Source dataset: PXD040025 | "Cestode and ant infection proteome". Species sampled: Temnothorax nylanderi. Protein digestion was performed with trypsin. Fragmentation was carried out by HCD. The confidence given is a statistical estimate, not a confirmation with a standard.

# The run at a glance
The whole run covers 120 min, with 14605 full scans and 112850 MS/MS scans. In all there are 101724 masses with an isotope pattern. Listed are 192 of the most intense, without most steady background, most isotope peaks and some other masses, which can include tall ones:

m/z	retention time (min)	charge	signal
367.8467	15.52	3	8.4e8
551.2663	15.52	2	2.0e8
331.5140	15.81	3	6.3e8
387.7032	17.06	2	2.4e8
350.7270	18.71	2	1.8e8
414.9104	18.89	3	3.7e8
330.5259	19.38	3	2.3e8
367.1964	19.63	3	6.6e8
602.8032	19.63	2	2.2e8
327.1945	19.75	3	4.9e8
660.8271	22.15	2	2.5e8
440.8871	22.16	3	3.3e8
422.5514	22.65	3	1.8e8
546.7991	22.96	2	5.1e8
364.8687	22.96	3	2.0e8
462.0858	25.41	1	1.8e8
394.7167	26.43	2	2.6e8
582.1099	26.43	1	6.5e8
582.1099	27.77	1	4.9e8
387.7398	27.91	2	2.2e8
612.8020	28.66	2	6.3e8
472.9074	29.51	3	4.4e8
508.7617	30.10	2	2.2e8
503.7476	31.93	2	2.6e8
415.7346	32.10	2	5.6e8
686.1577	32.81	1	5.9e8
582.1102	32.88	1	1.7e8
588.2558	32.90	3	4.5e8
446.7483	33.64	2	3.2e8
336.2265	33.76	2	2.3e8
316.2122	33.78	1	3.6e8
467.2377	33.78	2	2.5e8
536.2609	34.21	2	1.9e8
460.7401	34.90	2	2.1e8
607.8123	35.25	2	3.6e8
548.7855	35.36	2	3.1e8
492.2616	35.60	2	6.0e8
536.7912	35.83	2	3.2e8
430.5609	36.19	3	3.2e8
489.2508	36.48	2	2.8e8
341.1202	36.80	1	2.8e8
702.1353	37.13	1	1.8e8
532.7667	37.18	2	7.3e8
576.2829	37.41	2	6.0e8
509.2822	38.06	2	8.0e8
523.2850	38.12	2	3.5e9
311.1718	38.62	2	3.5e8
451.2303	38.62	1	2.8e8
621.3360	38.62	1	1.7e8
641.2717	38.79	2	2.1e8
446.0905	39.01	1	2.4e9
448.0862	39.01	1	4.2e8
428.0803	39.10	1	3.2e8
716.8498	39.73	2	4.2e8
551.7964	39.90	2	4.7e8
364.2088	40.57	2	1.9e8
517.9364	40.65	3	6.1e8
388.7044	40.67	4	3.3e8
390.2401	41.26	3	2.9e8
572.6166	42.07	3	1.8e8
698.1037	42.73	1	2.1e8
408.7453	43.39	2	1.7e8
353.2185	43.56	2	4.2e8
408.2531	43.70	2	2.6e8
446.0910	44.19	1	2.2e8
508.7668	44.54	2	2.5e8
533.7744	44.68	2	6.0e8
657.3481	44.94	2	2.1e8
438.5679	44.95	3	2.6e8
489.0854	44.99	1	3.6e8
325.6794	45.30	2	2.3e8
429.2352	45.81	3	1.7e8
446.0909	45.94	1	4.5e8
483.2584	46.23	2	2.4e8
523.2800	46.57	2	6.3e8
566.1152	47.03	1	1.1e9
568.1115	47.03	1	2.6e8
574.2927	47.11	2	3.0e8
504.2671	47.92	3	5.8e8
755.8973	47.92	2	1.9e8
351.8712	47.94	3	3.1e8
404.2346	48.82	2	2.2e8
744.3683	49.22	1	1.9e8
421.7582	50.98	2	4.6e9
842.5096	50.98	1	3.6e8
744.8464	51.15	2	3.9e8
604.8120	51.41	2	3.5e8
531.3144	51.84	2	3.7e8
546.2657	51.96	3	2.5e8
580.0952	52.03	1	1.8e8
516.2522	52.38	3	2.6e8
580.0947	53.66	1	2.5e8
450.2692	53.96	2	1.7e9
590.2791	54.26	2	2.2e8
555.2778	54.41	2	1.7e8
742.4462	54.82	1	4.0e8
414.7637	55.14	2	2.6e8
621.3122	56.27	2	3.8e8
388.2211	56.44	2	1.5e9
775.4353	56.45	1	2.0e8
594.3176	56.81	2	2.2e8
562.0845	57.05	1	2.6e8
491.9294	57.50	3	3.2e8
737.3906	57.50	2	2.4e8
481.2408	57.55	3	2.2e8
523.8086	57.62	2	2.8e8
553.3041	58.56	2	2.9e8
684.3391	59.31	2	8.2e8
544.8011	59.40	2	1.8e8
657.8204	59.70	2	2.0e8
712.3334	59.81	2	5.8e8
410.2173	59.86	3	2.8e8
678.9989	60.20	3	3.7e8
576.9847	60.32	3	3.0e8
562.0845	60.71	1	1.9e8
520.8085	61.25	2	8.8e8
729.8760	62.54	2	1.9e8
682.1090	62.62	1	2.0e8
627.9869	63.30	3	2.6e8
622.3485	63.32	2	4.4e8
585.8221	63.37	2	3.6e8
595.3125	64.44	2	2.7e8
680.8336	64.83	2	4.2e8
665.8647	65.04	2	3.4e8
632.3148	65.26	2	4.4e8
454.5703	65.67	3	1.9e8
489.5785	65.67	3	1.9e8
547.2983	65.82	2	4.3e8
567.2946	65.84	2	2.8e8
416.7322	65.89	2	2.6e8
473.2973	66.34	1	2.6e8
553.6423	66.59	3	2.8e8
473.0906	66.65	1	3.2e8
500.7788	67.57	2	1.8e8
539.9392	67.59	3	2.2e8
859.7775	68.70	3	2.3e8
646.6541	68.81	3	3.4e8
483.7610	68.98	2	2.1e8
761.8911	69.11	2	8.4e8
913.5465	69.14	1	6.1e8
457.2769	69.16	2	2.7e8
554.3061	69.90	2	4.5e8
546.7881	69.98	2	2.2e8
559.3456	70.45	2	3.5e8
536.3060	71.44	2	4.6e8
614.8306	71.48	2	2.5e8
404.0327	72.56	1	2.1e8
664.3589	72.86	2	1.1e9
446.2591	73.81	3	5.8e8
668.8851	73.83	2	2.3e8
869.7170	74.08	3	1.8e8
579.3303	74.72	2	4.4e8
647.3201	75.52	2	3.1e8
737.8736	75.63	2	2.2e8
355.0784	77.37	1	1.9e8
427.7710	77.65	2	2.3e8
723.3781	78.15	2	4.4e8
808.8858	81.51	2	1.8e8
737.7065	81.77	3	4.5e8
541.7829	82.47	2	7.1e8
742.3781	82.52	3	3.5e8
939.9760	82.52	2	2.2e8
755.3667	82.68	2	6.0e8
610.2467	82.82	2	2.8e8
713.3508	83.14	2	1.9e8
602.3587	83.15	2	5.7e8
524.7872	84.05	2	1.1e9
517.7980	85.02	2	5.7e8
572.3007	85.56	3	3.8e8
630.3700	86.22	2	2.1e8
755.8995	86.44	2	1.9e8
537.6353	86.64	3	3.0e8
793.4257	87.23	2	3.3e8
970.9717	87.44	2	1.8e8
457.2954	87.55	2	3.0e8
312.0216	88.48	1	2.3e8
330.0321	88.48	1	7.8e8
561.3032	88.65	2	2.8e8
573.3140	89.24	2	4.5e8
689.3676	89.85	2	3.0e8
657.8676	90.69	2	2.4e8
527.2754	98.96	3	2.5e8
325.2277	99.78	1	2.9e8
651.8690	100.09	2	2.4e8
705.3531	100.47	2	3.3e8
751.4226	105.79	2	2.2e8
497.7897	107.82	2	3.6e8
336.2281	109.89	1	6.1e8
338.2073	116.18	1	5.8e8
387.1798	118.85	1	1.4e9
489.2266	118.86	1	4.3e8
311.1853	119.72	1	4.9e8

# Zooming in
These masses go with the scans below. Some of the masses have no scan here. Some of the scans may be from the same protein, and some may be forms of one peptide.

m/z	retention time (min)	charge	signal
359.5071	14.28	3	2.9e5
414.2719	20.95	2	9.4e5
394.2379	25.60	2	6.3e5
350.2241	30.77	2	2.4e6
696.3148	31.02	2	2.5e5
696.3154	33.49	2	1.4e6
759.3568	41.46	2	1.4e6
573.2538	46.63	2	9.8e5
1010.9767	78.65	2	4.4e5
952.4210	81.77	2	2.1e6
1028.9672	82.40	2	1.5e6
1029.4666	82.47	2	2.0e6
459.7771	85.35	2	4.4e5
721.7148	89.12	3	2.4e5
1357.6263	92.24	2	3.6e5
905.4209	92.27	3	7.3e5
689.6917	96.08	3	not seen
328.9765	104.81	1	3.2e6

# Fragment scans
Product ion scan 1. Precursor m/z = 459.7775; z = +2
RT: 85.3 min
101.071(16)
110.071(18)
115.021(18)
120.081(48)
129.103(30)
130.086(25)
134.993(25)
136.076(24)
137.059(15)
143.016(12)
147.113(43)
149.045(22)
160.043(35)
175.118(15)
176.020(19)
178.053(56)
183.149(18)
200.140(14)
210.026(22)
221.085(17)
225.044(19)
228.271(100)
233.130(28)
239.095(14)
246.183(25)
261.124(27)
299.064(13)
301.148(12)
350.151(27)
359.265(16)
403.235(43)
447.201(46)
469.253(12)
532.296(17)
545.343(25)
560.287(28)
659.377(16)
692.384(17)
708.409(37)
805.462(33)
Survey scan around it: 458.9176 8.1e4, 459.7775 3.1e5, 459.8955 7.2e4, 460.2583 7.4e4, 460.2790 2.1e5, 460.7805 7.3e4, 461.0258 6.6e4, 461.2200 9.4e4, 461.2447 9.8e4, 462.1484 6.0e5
Best match: LPYWIVK
Probability: 0.99
Protein: Uncharacterized protein LOC112467104 (LOC112467104, A0A6J1R8J1, Temnothorax curvispinosus)
Peaks accounted for: {"y1": 147.113, "y2": 246.183, "y3": 359.265, "y4": 545.343, "y5": 708.409, "y6": 805.462, "y6^2+": 403.235, "b4": 560.287, "y1-H2O": 129.103, "y1-NH3": 130.086, "a2": 183.149, "a4": 532.296, "int(PYW)": 447.201, "immonium Y": 136.076}

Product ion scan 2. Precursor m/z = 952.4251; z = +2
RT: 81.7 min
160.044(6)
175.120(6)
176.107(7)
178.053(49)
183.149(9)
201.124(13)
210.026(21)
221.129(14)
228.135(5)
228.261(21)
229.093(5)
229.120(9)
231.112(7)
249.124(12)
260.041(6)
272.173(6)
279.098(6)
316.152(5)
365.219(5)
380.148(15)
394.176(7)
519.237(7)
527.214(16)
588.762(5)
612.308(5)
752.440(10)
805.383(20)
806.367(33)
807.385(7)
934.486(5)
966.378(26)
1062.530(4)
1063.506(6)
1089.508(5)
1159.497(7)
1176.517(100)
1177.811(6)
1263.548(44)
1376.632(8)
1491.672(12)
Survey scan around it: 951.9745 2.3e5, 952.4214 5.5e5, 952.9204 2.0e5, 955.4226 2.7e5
Best match: FTYDLSPIC(cam)GTESC(cam)PR via the M+1 peak
Probability: 0.99
Protein: Uncharacterized protein LOC112467104 (LOC112467104, A0A6J1R8J1, Temnothorax curvispinosus)
Peaks accounted for: {"y1": 175.120, "y2": 272.173, "y4": 519.237, "y8": 966.378, "y10": 1176.517, "y10^2+": 588.762, "y11": 1263.548, "y12": 1376.632, "y13": 1491.672, "b2": 249.124, "b4": 527.214, "y10-NH3": 1159.497, "b2-H2O": 231.112, "b3-H2O": 394.176, "b7-H2O": 806.367, "a2": 221.129, "int(LS)": 201.124, "int(DL)": 229.120, "int(YD)": 279.098, "int(DLS)": 316.152, "int(TYD)": 380.148}

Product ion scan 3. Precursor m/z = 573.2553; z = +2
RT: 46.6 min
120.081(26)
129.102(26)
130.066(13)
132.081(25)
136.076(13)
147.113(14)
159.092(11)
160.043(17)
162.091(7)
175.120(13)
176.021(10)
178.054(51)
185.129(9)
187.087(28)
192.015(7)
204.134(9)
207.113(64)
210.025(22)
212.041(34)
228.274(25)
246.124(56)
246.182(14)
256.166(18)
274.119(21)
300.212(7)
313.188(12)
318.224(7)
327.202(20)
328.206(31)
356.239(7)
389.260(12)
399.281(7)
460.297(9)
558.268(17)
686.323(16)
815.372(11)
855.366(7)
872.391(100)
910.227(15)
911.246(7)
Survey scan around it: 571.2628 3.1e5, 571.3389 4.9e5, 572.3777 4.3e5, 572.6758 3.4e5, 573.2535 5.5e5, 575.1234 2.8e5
Best match: SWGEQGYYR
Probability: 0.99
Protein: Uncharacterized protein LOC112467104 (LOC112467104, A0A6J1R8J1, Temnothorax curvispinosus)
Peaks accounted for: {"y1": 175.120, "y4": 558.268, "y5": 686.323, "y6": 815.372, "y7": 872.391, "b2": 274.119, "y7-NH3": 855.366, "a2": 246.124, "immonium Y": 136.076, "immonium W": 159.092}

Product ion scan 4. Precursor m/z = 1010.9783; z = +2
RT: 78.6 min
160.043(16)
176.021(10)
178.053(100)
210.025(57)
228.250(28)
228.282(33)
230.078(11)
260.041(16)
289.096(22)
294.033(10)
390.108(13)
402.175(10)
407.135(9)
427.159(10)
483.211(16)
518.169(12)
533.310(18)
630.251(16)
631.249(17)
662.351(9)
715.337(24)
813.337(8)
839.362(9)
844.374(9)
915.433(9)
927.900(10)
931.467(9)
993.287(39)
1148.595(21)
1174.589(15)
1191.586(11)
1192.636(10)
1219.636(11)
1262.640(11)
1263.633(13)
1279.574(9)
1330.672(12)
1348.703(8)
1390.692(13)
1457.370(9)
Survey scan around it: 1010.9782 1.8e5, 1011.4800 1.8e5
Best match: DNC(cam)QLQAGSDVK(carb)EC(cam)LIK
Probability: 0.75
Protein: Uncharacterized protein LOC112467104 (LOC112467104, A0A6J1R8J1, Temnothorax curvispinosus), if the peptide is right
Peaks accounted for: {"y4": 533.310, "y5": 662.351, "y10": 1191.586, "y11": 1262.640, "y12": 1390.692, "b2": 230.078, "b3": 390.108, "b4": 518.169, "b5": 631.249, "y10-NH3": 1174.589, "y11 isotope": 1263.633}

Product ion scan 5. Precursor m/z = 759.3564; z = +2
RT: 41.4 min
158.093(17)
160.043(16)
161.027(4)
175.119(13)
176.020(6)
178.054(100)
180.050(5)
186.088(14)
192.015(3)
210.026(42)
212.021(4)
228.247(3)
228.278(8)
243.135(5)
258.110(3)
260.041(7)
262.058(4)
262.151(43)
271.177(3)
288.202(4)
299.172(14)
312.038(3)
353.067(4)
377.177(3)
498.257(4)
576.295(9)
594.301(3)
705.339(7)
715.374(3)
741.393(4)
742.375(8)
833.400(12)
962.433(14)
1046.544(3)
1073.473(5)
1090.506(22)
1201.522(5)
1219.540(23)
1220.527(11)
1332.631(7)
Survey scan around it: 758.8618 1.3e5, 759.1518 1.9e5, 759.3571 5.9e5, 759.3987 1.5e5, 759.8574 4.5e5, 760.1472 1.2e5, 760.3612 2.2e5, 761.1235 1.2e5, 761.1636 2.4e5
Best match: NALEQEQEC(cam)QLR
Probability: 0.99
Protein: Uncharacterized protein LOC112467104 (LOC112467104, A0A6J1R8J1, Temnothorax curvispinosus)
Peaks accounted for: {"y1": 175.119, "y2": 288.202, "y4": 576.295, "y5": 705.339, "y6": 833.400, "y7": 962.433, "y8": 1090.506, "y9": 1219.540, "y10": 1332.631, "b2": 186.088, "b3": 299.172, "y8-NH3": 1073.473, "y9-H2O": 1201.522, "a2": 158.093, "a3": 271.177}

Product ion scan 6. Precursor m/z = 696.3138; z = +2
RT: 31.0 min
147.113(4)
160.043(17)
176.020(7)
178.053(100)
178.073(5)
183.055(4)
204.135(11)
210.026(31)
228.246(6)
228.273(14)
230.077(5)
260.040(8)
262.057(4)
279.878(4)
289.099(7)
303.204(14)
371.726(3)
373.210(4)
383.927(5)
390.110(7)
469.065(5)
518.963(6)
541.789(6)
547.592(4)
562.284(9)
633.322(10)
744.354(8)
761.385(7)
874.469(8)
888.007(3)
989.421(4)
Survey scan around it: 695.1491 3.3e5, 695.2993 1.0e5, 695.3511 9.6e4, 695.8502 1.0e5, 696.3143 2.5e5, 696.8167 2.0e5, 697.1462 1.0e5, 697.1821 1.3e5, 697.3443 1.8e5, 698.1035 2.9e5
Best match: DNC(cam)QLQAGSDVK(cam)
Probability: 0.60
Alternative assignments: DNC(cam)QLQAGSD(cam)VK, probability 0.05
Protein: Uncharacterized protein LOC112467104 (LOC112467104, A0A6J1R8J1, Temnothorax curvispinosus), if the peptide is right
Fragments explained for the first candidate: {"y1": 204.135, "y2": 303.204, "y5": 562.284, "y6": 633.322, "y7": 761.385, "y8": 874.469, "b2": 230.077, "b3": 390.110, "y7-NH3": 744.354}

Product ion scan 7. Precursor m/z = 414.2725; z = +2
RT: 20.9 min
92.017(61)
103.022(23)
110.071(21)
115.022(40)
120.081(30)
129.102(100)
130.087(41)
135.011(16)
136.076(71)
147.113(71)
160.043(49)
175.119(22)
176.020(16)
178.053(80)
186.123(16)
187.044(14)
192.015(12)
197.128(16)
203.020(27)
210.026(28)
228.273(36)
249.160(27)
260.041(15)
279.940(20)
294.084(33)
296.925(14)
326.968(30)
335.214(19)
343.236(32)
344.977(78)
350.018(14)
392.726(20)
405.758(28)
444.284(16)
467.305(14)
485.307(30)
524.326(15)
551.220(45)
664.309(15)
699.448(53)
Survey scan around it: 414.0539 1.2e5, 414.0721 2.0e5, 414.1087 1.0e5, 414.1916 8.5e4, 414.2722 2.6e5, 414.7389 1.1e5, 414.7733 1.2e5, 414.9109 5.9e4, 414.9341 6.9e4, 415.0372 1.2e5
Best match: KGVVTPVK
Probability: 0.99
Protein: Uncharacterized protein LOC112467104 (LOC112467104, A0A6J1R8J1, Temnothorax curvispinosus)
Peaks accounted for: {"y1": 147.113, "y3": 343.236, "y4": 444.284, "y7": 699.448, "b2": 186.123, "b5": 485.307, "y1-H2O": 129.102, "y1-NH3": 130.087, "b5-H2O": 467.305, "precursor-NH3^2+": 405.758}

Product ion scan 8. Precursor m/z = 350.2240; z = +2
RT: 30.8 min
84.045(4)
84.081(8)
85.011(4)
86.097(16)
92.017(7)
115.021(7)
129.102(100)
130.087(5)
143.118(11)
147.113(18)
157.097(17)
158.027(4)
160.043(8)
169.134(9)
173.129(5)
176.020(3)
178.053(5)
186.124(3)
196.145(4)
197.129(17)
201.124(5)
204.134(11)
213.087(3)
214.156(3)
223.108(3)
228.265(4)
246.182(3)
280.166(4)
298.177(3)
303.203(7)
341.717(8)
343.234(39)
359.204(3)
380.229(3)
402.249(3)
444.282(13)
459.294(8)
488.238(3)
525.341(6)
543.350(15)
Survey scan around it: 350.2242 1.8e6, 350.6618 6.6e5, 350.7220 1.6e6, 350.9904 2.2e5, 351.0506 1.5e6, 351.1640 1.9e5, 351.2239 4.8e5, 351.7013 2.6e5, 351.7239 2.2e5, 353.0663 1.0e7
Compared with scan 7, this peptide measures about 128.10 Da lighter. Shared peaks include scan 7's y1, y3 and y4.
Best match: GVVTPVK
Probability: 0.99
Protein: Uncharacterized protein LOC112467104 (LOC112467104, A0A6J1R8J1, Temnothorax curvispinosus)
Peaks accounted for: {"y1": 147.113, "y2": 246.182, "y3": 343.234, "y4": 444.282, "y5": 543.350, "b2": 157.097, "y1-NH3": 130.087, "y5-H2O": 525.341, "a2": 129.102, "int(PV-CO)": 169.134, "int(VT-CO)": 173.129, "int(PV)": 197.129, "int(VT)": 201.124, "int(VTP-H2O)": 280.166, "int(VTP)": 298.177, "immonium K-NH3": 84.081}

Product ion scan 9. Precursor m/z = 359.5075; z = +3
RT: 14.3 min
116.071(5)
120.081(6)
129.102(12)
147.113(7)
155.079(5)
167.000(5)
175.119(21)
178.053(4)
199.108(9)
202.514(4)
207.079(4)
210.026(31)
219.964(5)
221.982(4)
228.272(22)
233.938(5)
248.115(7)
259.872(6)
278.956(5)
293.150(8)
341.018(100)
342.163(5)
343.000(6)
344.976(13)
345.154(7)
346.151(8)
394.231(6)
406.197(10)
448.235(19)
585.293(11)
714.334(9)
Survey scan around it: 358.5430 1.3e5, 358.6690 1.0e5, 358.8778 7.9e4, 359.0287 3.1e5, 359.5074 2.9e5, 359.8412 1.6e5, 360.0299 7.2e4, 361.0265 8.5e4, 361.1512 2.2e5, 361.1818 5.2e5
Best match: GAHPEHC(cam)IR
Probability: 0.99
Protein: N-acetylglucosamine-6-phosphate deacetylase (LOC112463165, A0A6J1QWV3, Temnothorax curvispinosus)
Peaks accounted for: {"y1": 175.119, "y3": 448.235, "y4": 585.293, "y4^2+": 293.150, "y5": 714.334, "y6^2+": 406.197, "b3-H2O": 248.115}

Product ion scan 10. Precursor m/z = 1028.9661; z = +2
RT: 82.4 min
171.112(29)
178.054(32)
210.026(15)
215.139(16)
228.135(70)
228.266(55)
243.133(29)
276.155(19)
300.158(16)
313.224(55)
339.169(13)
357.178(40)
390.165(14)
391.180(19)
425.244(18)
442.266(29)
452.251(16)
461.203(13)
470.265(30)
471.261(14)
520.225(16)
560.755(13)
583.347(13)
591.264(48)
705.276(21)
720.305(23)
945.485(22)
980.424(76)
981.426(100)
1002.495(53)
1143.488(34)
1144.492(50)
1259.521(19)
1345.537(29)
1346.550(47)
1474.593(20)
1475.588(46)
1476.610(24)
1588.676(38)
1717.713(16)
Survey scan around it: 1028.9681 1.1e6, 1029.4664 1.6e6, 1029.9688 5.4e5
Best match: LGGLELESDYPYEAEDEK
Probability: 0.95
Protein: Uncharacterized protein LOC112467104 (LOC112467104, A0A6J1R8J1, Temnothorax curvispinosus)
Peaks accounted for: {"y2": 276.155, "y3": 391.180, "y4": 520.225, "y5": 591.264, "y6": 720.305, "y8": 980.424, "y9": 1143.488, "y11": 1345.537, "y12": 1474.593, "b2": 171.112, "b3": 228.135, "b5": 470.265, "b6": 583.347, "b5-H2O": 452.251, "a5": 442.266, "int(GLE)": 300.158, "int(GGLE)": 357.178, "int(PYE)": 390.165, "int(PYEA)": 461.203, "int(PYEAED)": 705.276, "y11 isotope": 1346.550}

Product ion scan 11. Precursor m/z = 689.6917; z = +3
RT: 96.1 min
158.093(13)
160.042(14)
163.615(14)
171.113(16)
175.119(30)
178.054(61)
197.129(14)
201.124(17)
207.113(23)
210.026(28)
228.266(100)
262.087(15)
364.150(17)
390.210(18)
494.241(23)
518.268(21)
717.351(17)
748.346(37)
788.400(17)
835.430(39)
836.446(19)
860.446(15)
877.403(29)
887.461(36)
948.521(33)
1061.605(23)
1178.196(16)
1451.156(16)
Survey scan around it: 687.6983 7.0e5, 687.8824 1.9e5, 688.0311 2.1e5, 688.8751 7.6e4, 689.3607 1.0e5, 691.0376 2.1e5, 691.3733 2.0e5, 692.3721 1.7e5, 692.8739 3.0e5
Best match: ENLHIIDLLQETEQGTGR via the M+1 peak
Probability: 0.99
Protein: Uncharacterized protein LOC112467104 (LOC112467104, A0A6J1R8J1, Temnothorax curvispinosus)
Peaks accounted for: {"y1": 175.119, "y4": 390.210, "y5": 518.268, "y8": 877.403, "b4": 494.241, "b7": 835.430, "b8": 948.521, "b9": 1061.605, "y1-NH3": 158.093}

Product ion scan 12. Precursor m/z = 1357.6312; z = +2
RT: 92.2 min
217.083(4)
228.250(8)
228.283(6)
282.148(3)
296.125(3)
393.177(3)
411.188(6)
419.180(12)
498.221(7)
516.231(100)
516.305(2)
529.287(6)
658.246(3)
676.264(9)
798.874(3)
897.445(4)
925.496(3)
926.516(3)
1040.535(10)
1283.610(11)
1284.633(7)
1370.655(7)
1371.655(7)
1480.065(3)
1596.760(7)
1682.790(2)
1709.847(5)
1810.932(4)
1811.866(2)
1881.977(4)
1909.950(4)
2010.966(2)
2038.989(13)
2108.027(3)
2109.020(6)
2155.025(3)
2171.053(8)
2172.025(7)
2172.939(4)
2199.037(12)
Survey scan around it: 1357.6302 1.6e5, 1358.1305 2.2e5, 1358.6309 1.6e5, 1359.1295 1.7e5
Best match: VWSRPWIDQDSPEITVEC(cam)PPSES
Probability: 0.99
Protein: Uncharacterized protein LOC112467104 (LOC112467104, A0A6J1R8J1, Temnothorax curvispinosus)
Peaks accounted for: {"y4": 419.180, "y5": 516.231, "y6": 676.264, "b4": 529.287, "b7": 925.496, "b8": 1040.535, "b10": 1283.610, "b11": 1370.655, "b13": 1596.760, "b13^2+": 798.874, "b14": 1709.847, "b16": 1909.950, "b17": 2038.989, "b18": 2199.037, "y2-H2O": 217.083, "y5-H2O": 498.221, "y6-H2O": 658.246, "b15-NH3^2+": 897.445, "int(PPS)": 282.148, "int(PPSE)": 411.188, "b11 isotope": 1371.655}

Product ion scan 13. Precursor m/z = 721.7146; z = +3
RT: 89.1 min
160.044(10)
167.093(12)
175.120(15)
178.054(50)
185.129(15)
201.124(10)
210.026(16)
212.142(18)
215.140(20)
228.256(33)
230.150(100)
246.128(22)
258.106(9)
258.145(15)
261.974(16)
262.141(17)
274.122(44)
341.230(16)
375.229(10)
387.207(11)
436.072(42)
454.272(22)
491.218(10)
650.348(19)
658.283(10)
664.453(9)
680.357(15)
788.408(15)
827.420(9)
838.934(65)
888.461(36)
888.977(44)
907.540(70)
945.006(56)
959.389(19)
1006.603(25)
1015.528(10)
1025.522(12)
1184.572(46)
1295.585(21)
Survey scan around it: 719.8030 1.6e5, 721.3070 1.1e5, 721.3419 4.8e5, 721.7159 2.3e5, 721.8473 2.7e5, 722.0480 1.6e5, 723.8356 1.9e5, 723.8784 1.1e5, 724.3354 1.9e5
Best match: LC(cam)LVTFEQRPWQQTSLR via the M+1 peak
Probability: 0.99
Protein: Uncharacterized protein LOC112467104 (LOC112467104, A0A6J1R8J1, Temnothorax curvispinosus)
Peaks accounted for: {"y1": 175.120, "y3": 375.229, "y8": 1015.528, "y10^2+": 650.348, "y12^2+": 788.408, "y13^2+": 838.934, "y14^2+": 888.461, "y15^2+": 945.006, "b2": 274.122, "b3": 387.207, "a2": 246.128}

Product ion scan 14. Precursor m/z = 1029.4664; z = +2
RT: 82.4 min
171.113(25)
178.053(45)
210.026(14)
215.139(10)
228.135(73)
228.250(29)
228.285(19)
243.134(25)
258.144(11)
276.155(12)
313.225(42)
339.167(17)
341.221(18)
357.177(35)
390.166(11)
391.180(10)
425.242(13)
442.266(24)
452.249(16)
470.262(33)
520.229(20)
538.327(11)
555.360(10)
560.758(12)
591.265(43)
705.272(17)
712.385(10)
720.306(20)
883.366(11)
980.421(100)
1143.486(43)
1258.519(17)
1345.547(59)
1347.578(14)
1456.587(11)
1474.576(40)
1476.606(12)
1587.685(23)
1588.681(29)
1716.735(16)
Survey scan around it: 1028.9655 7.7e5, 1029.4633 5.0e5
Best match: LGGLELESDYPYEAEDEK via the M+1 peak
Probability: 0.99
Protein: Uncharacterized protein LOC112467104 (LOC112467104, A0A6J1R8J1, Temnothorax curvispinosus)
Peaks accounted for: {"y2": 276.155, "y3": 391.180, "y4": 520.229, "y5": 591.265, "y6": 720.306, "y7": 883.366, "y8": 980.421, "y9": 1143.486, "y10": 1258.519, "y11": 1345.547, "y12": 1474.576, "y13": 1587.685, "y14": 1716.735, "b2": 171.113, "b3": 228.135, "b4": 341.221, "b5": 470.262, "b7": 712.385, "y2-H2O": 258.144, "y12-H2O": 1456.587, "b5-H2O": 452.249, "a4": 313.225, "a5": 442.266, "int(LE-CO)": 215.139, "int(LE)": 243.134, "int(GGLE)": 357.177, "int(PYE)": 390.166, "int(PYEAED)": 705.272, "y13 isotope": 1588.681}

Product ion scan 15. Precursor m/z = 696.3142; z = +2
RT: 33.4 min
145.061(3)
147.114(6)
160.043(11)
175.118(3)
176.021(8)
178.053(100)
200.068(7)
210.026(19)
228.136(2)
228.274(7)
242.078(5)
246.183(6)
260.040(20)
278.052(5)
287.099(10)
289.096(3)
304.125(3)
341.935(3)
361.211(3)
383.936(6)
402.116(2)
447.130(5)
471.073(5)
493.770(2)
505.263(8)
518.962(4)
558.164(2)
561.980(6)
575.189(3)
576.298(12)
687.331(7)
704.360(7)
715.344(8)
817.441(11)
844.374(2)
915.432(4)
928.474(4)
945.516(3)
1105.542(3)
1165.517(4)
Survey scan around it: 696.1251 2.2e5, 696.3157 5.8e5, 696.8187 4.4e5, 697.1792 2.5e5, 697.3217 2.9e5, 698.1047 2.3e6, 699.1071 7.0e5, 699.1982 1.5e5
Best match: (cam)-DNC(cam)QLQAGSDVK
Probability: 0.65
Alternative assignments: D(cam)NC(cam)QLQAGSDVK, probability 0.10
Protein: Uncharacterized protein LOC112467104 (LOC112467104, A0A6J1R8J1, Temnothorax curvispinosus), if the peptide is right
Fragments explained for the first candidate: {"y1": 147.114, "y2": 246.183, "y3": 361.211, "y5": 505.263, "y6": 576.298, "y7": 704.360, "y8": 817.441, "y9": 945.516, "y10": 1105.542, "b2": 287.099, "b3": 447.130, "b4": 575.189, "y7-NH3": 687.331, "y9-NH3": 928.474, "b4-NH3": 558.164, "a1": 145.061}

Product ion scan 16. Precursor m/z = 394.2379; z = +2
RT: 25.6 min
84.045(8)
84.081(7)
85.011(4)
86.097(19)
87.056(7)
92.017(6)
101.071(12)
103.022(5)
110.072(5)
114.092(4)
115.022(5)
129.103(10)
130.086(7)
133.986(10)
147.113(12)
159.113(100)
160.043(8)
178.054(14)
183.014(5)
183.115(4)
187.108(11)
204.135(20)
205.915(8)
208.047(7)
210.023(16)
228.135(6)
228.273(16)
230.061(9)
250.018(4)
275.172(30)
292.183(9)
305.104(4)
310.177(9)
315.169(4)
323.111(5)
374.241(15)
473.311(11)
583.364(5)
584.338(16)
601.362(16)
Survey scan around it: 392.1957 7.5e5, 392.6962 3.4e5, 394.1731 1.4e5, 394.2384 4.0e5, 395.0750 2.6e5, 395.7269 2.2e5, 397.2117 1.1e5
Best match: SVQVVAGK
Probability: 0.99
Protein: Uncharacterized protein LOC112467104 (LOC112467104, A0A6J1R8J1, Temnothorax curvispinosus)
Peaks accounted for: {"y1": 147.113, "y2": 204.135, "y3": 275.172, "y4": 374.241, "y5": 473.311, "y6": 601.362, "b2": 187.108, "b3": 315.169, "b6": 584.338, "y1-H2O": 129.103, "y1-NH3": 130.086, "a2": 159.113, "int(VQ)": 228.135, "immonium Q-NH3": 84.045, "immonium K-NH3": 84.081, "immonium Q": 101.071}

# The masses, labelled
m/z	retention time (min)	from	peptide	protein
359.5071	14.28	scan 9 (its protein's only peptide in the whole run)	GAHPEHC(cam)IR	N-acetylglucosamine-6-phosphate deacetylase (A0A6J1QWV3) (rests on one peptide)
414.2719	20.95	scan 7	KGVVTPVK	Uncharacterized protein LOC112467104 (A0A6J1R8J1)
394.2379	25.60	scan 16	SVQVVAGK	Uncharacterized protein LOC112467104 (A0A6J1R8J1)
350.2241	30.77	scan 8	GVVTPVK	Uncharacterized protein LOC112467104 (A0A6J1R8J1)
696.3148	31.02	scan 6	DNC(cam)QLQAGSDVK(cam) (uncertain)	Uncharacterized protein LOC112467104 (A0A6J1R8J1), if the peptide is right
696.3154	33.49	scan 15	(cam)-DNC(cam)QLQAGSDVK (uncertain)	Uncharacterized protein LOC112467104 (A0A6J1R8J1), if the peptide is right
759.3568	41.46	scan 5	NALEQEQEC(cam)QLR	Uncharacterized protein LOC112467104 (A0A6J1R8J1)
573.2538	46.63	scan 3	SWGEQGYYR	Uncharacterized protein LOC112467104 (A0A6J1R8J1)
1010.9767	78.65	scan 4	DNC(cam)QLQAGSDVK(carb)EC(cam)LIK (uncertain)	Uncharacterized protein LOC112467104 (A0A6J1R8J1), if the peptide is right
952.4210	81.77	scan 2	FTYDLSPIC(cam)GTESC(cam)PR via the M+1 peak	Uncharacterized protein LOC112467104 (A0A6J1R8J1)
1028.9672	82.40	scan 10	LGGLELESDYPYEAEDEK	Uncharacterized protein LOC112467104 (A0A6J1R8J1)
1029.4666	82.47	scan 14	LGGLELESDYPYEAEDEK via the M+1 peak	Uncharacterized protein LOC112467104 (A0A6J1R8J1)
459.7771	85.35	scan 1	LPYWIVK	Uncharacterized protein LOC112467104 (A0A6J1R8J1)
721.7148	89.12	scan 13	LC(cam)LVTFEQRPWQQTSLR via the M+1 peak	Uncharacterized protein LOC112467104 (A0A6J1R8J1)
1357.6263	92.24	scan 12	VWSRPWIDQDSPEITVEC(cam)PPSES	Uncharacterized protein LOC112467104 (A0A6J1R8J1)
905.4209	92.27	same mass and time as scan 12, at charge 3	VWSRPWIDQDSPEITVEC(cam)PPSES	Uncharacterized protein LOC112467104 (A0A6J1R8J1)
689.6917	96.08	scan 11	ENLHIIDLLQETEQGTGR via the M+1 peak	Uncharacterized protein LOC112467104 (A0A6J1R8J1)
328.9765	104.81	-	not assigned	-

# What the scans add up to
- Scans 1, 2, 3, 5, 7, 8, 10, 11, 12, 13, 14 and 16: 11 peptides of Uncharacterized protein LOC112467104 (LOC112467104, A0A6J1R8J1, Temnothorax curvispinosus). These scans cover residues 78-93, 256-267, 274-290, 497-504, 540-562, 617-634, 686-693, 754-771, 856-862 and 868-876 of its 896 residues. Scans 4, 6 and 15 may belong here too.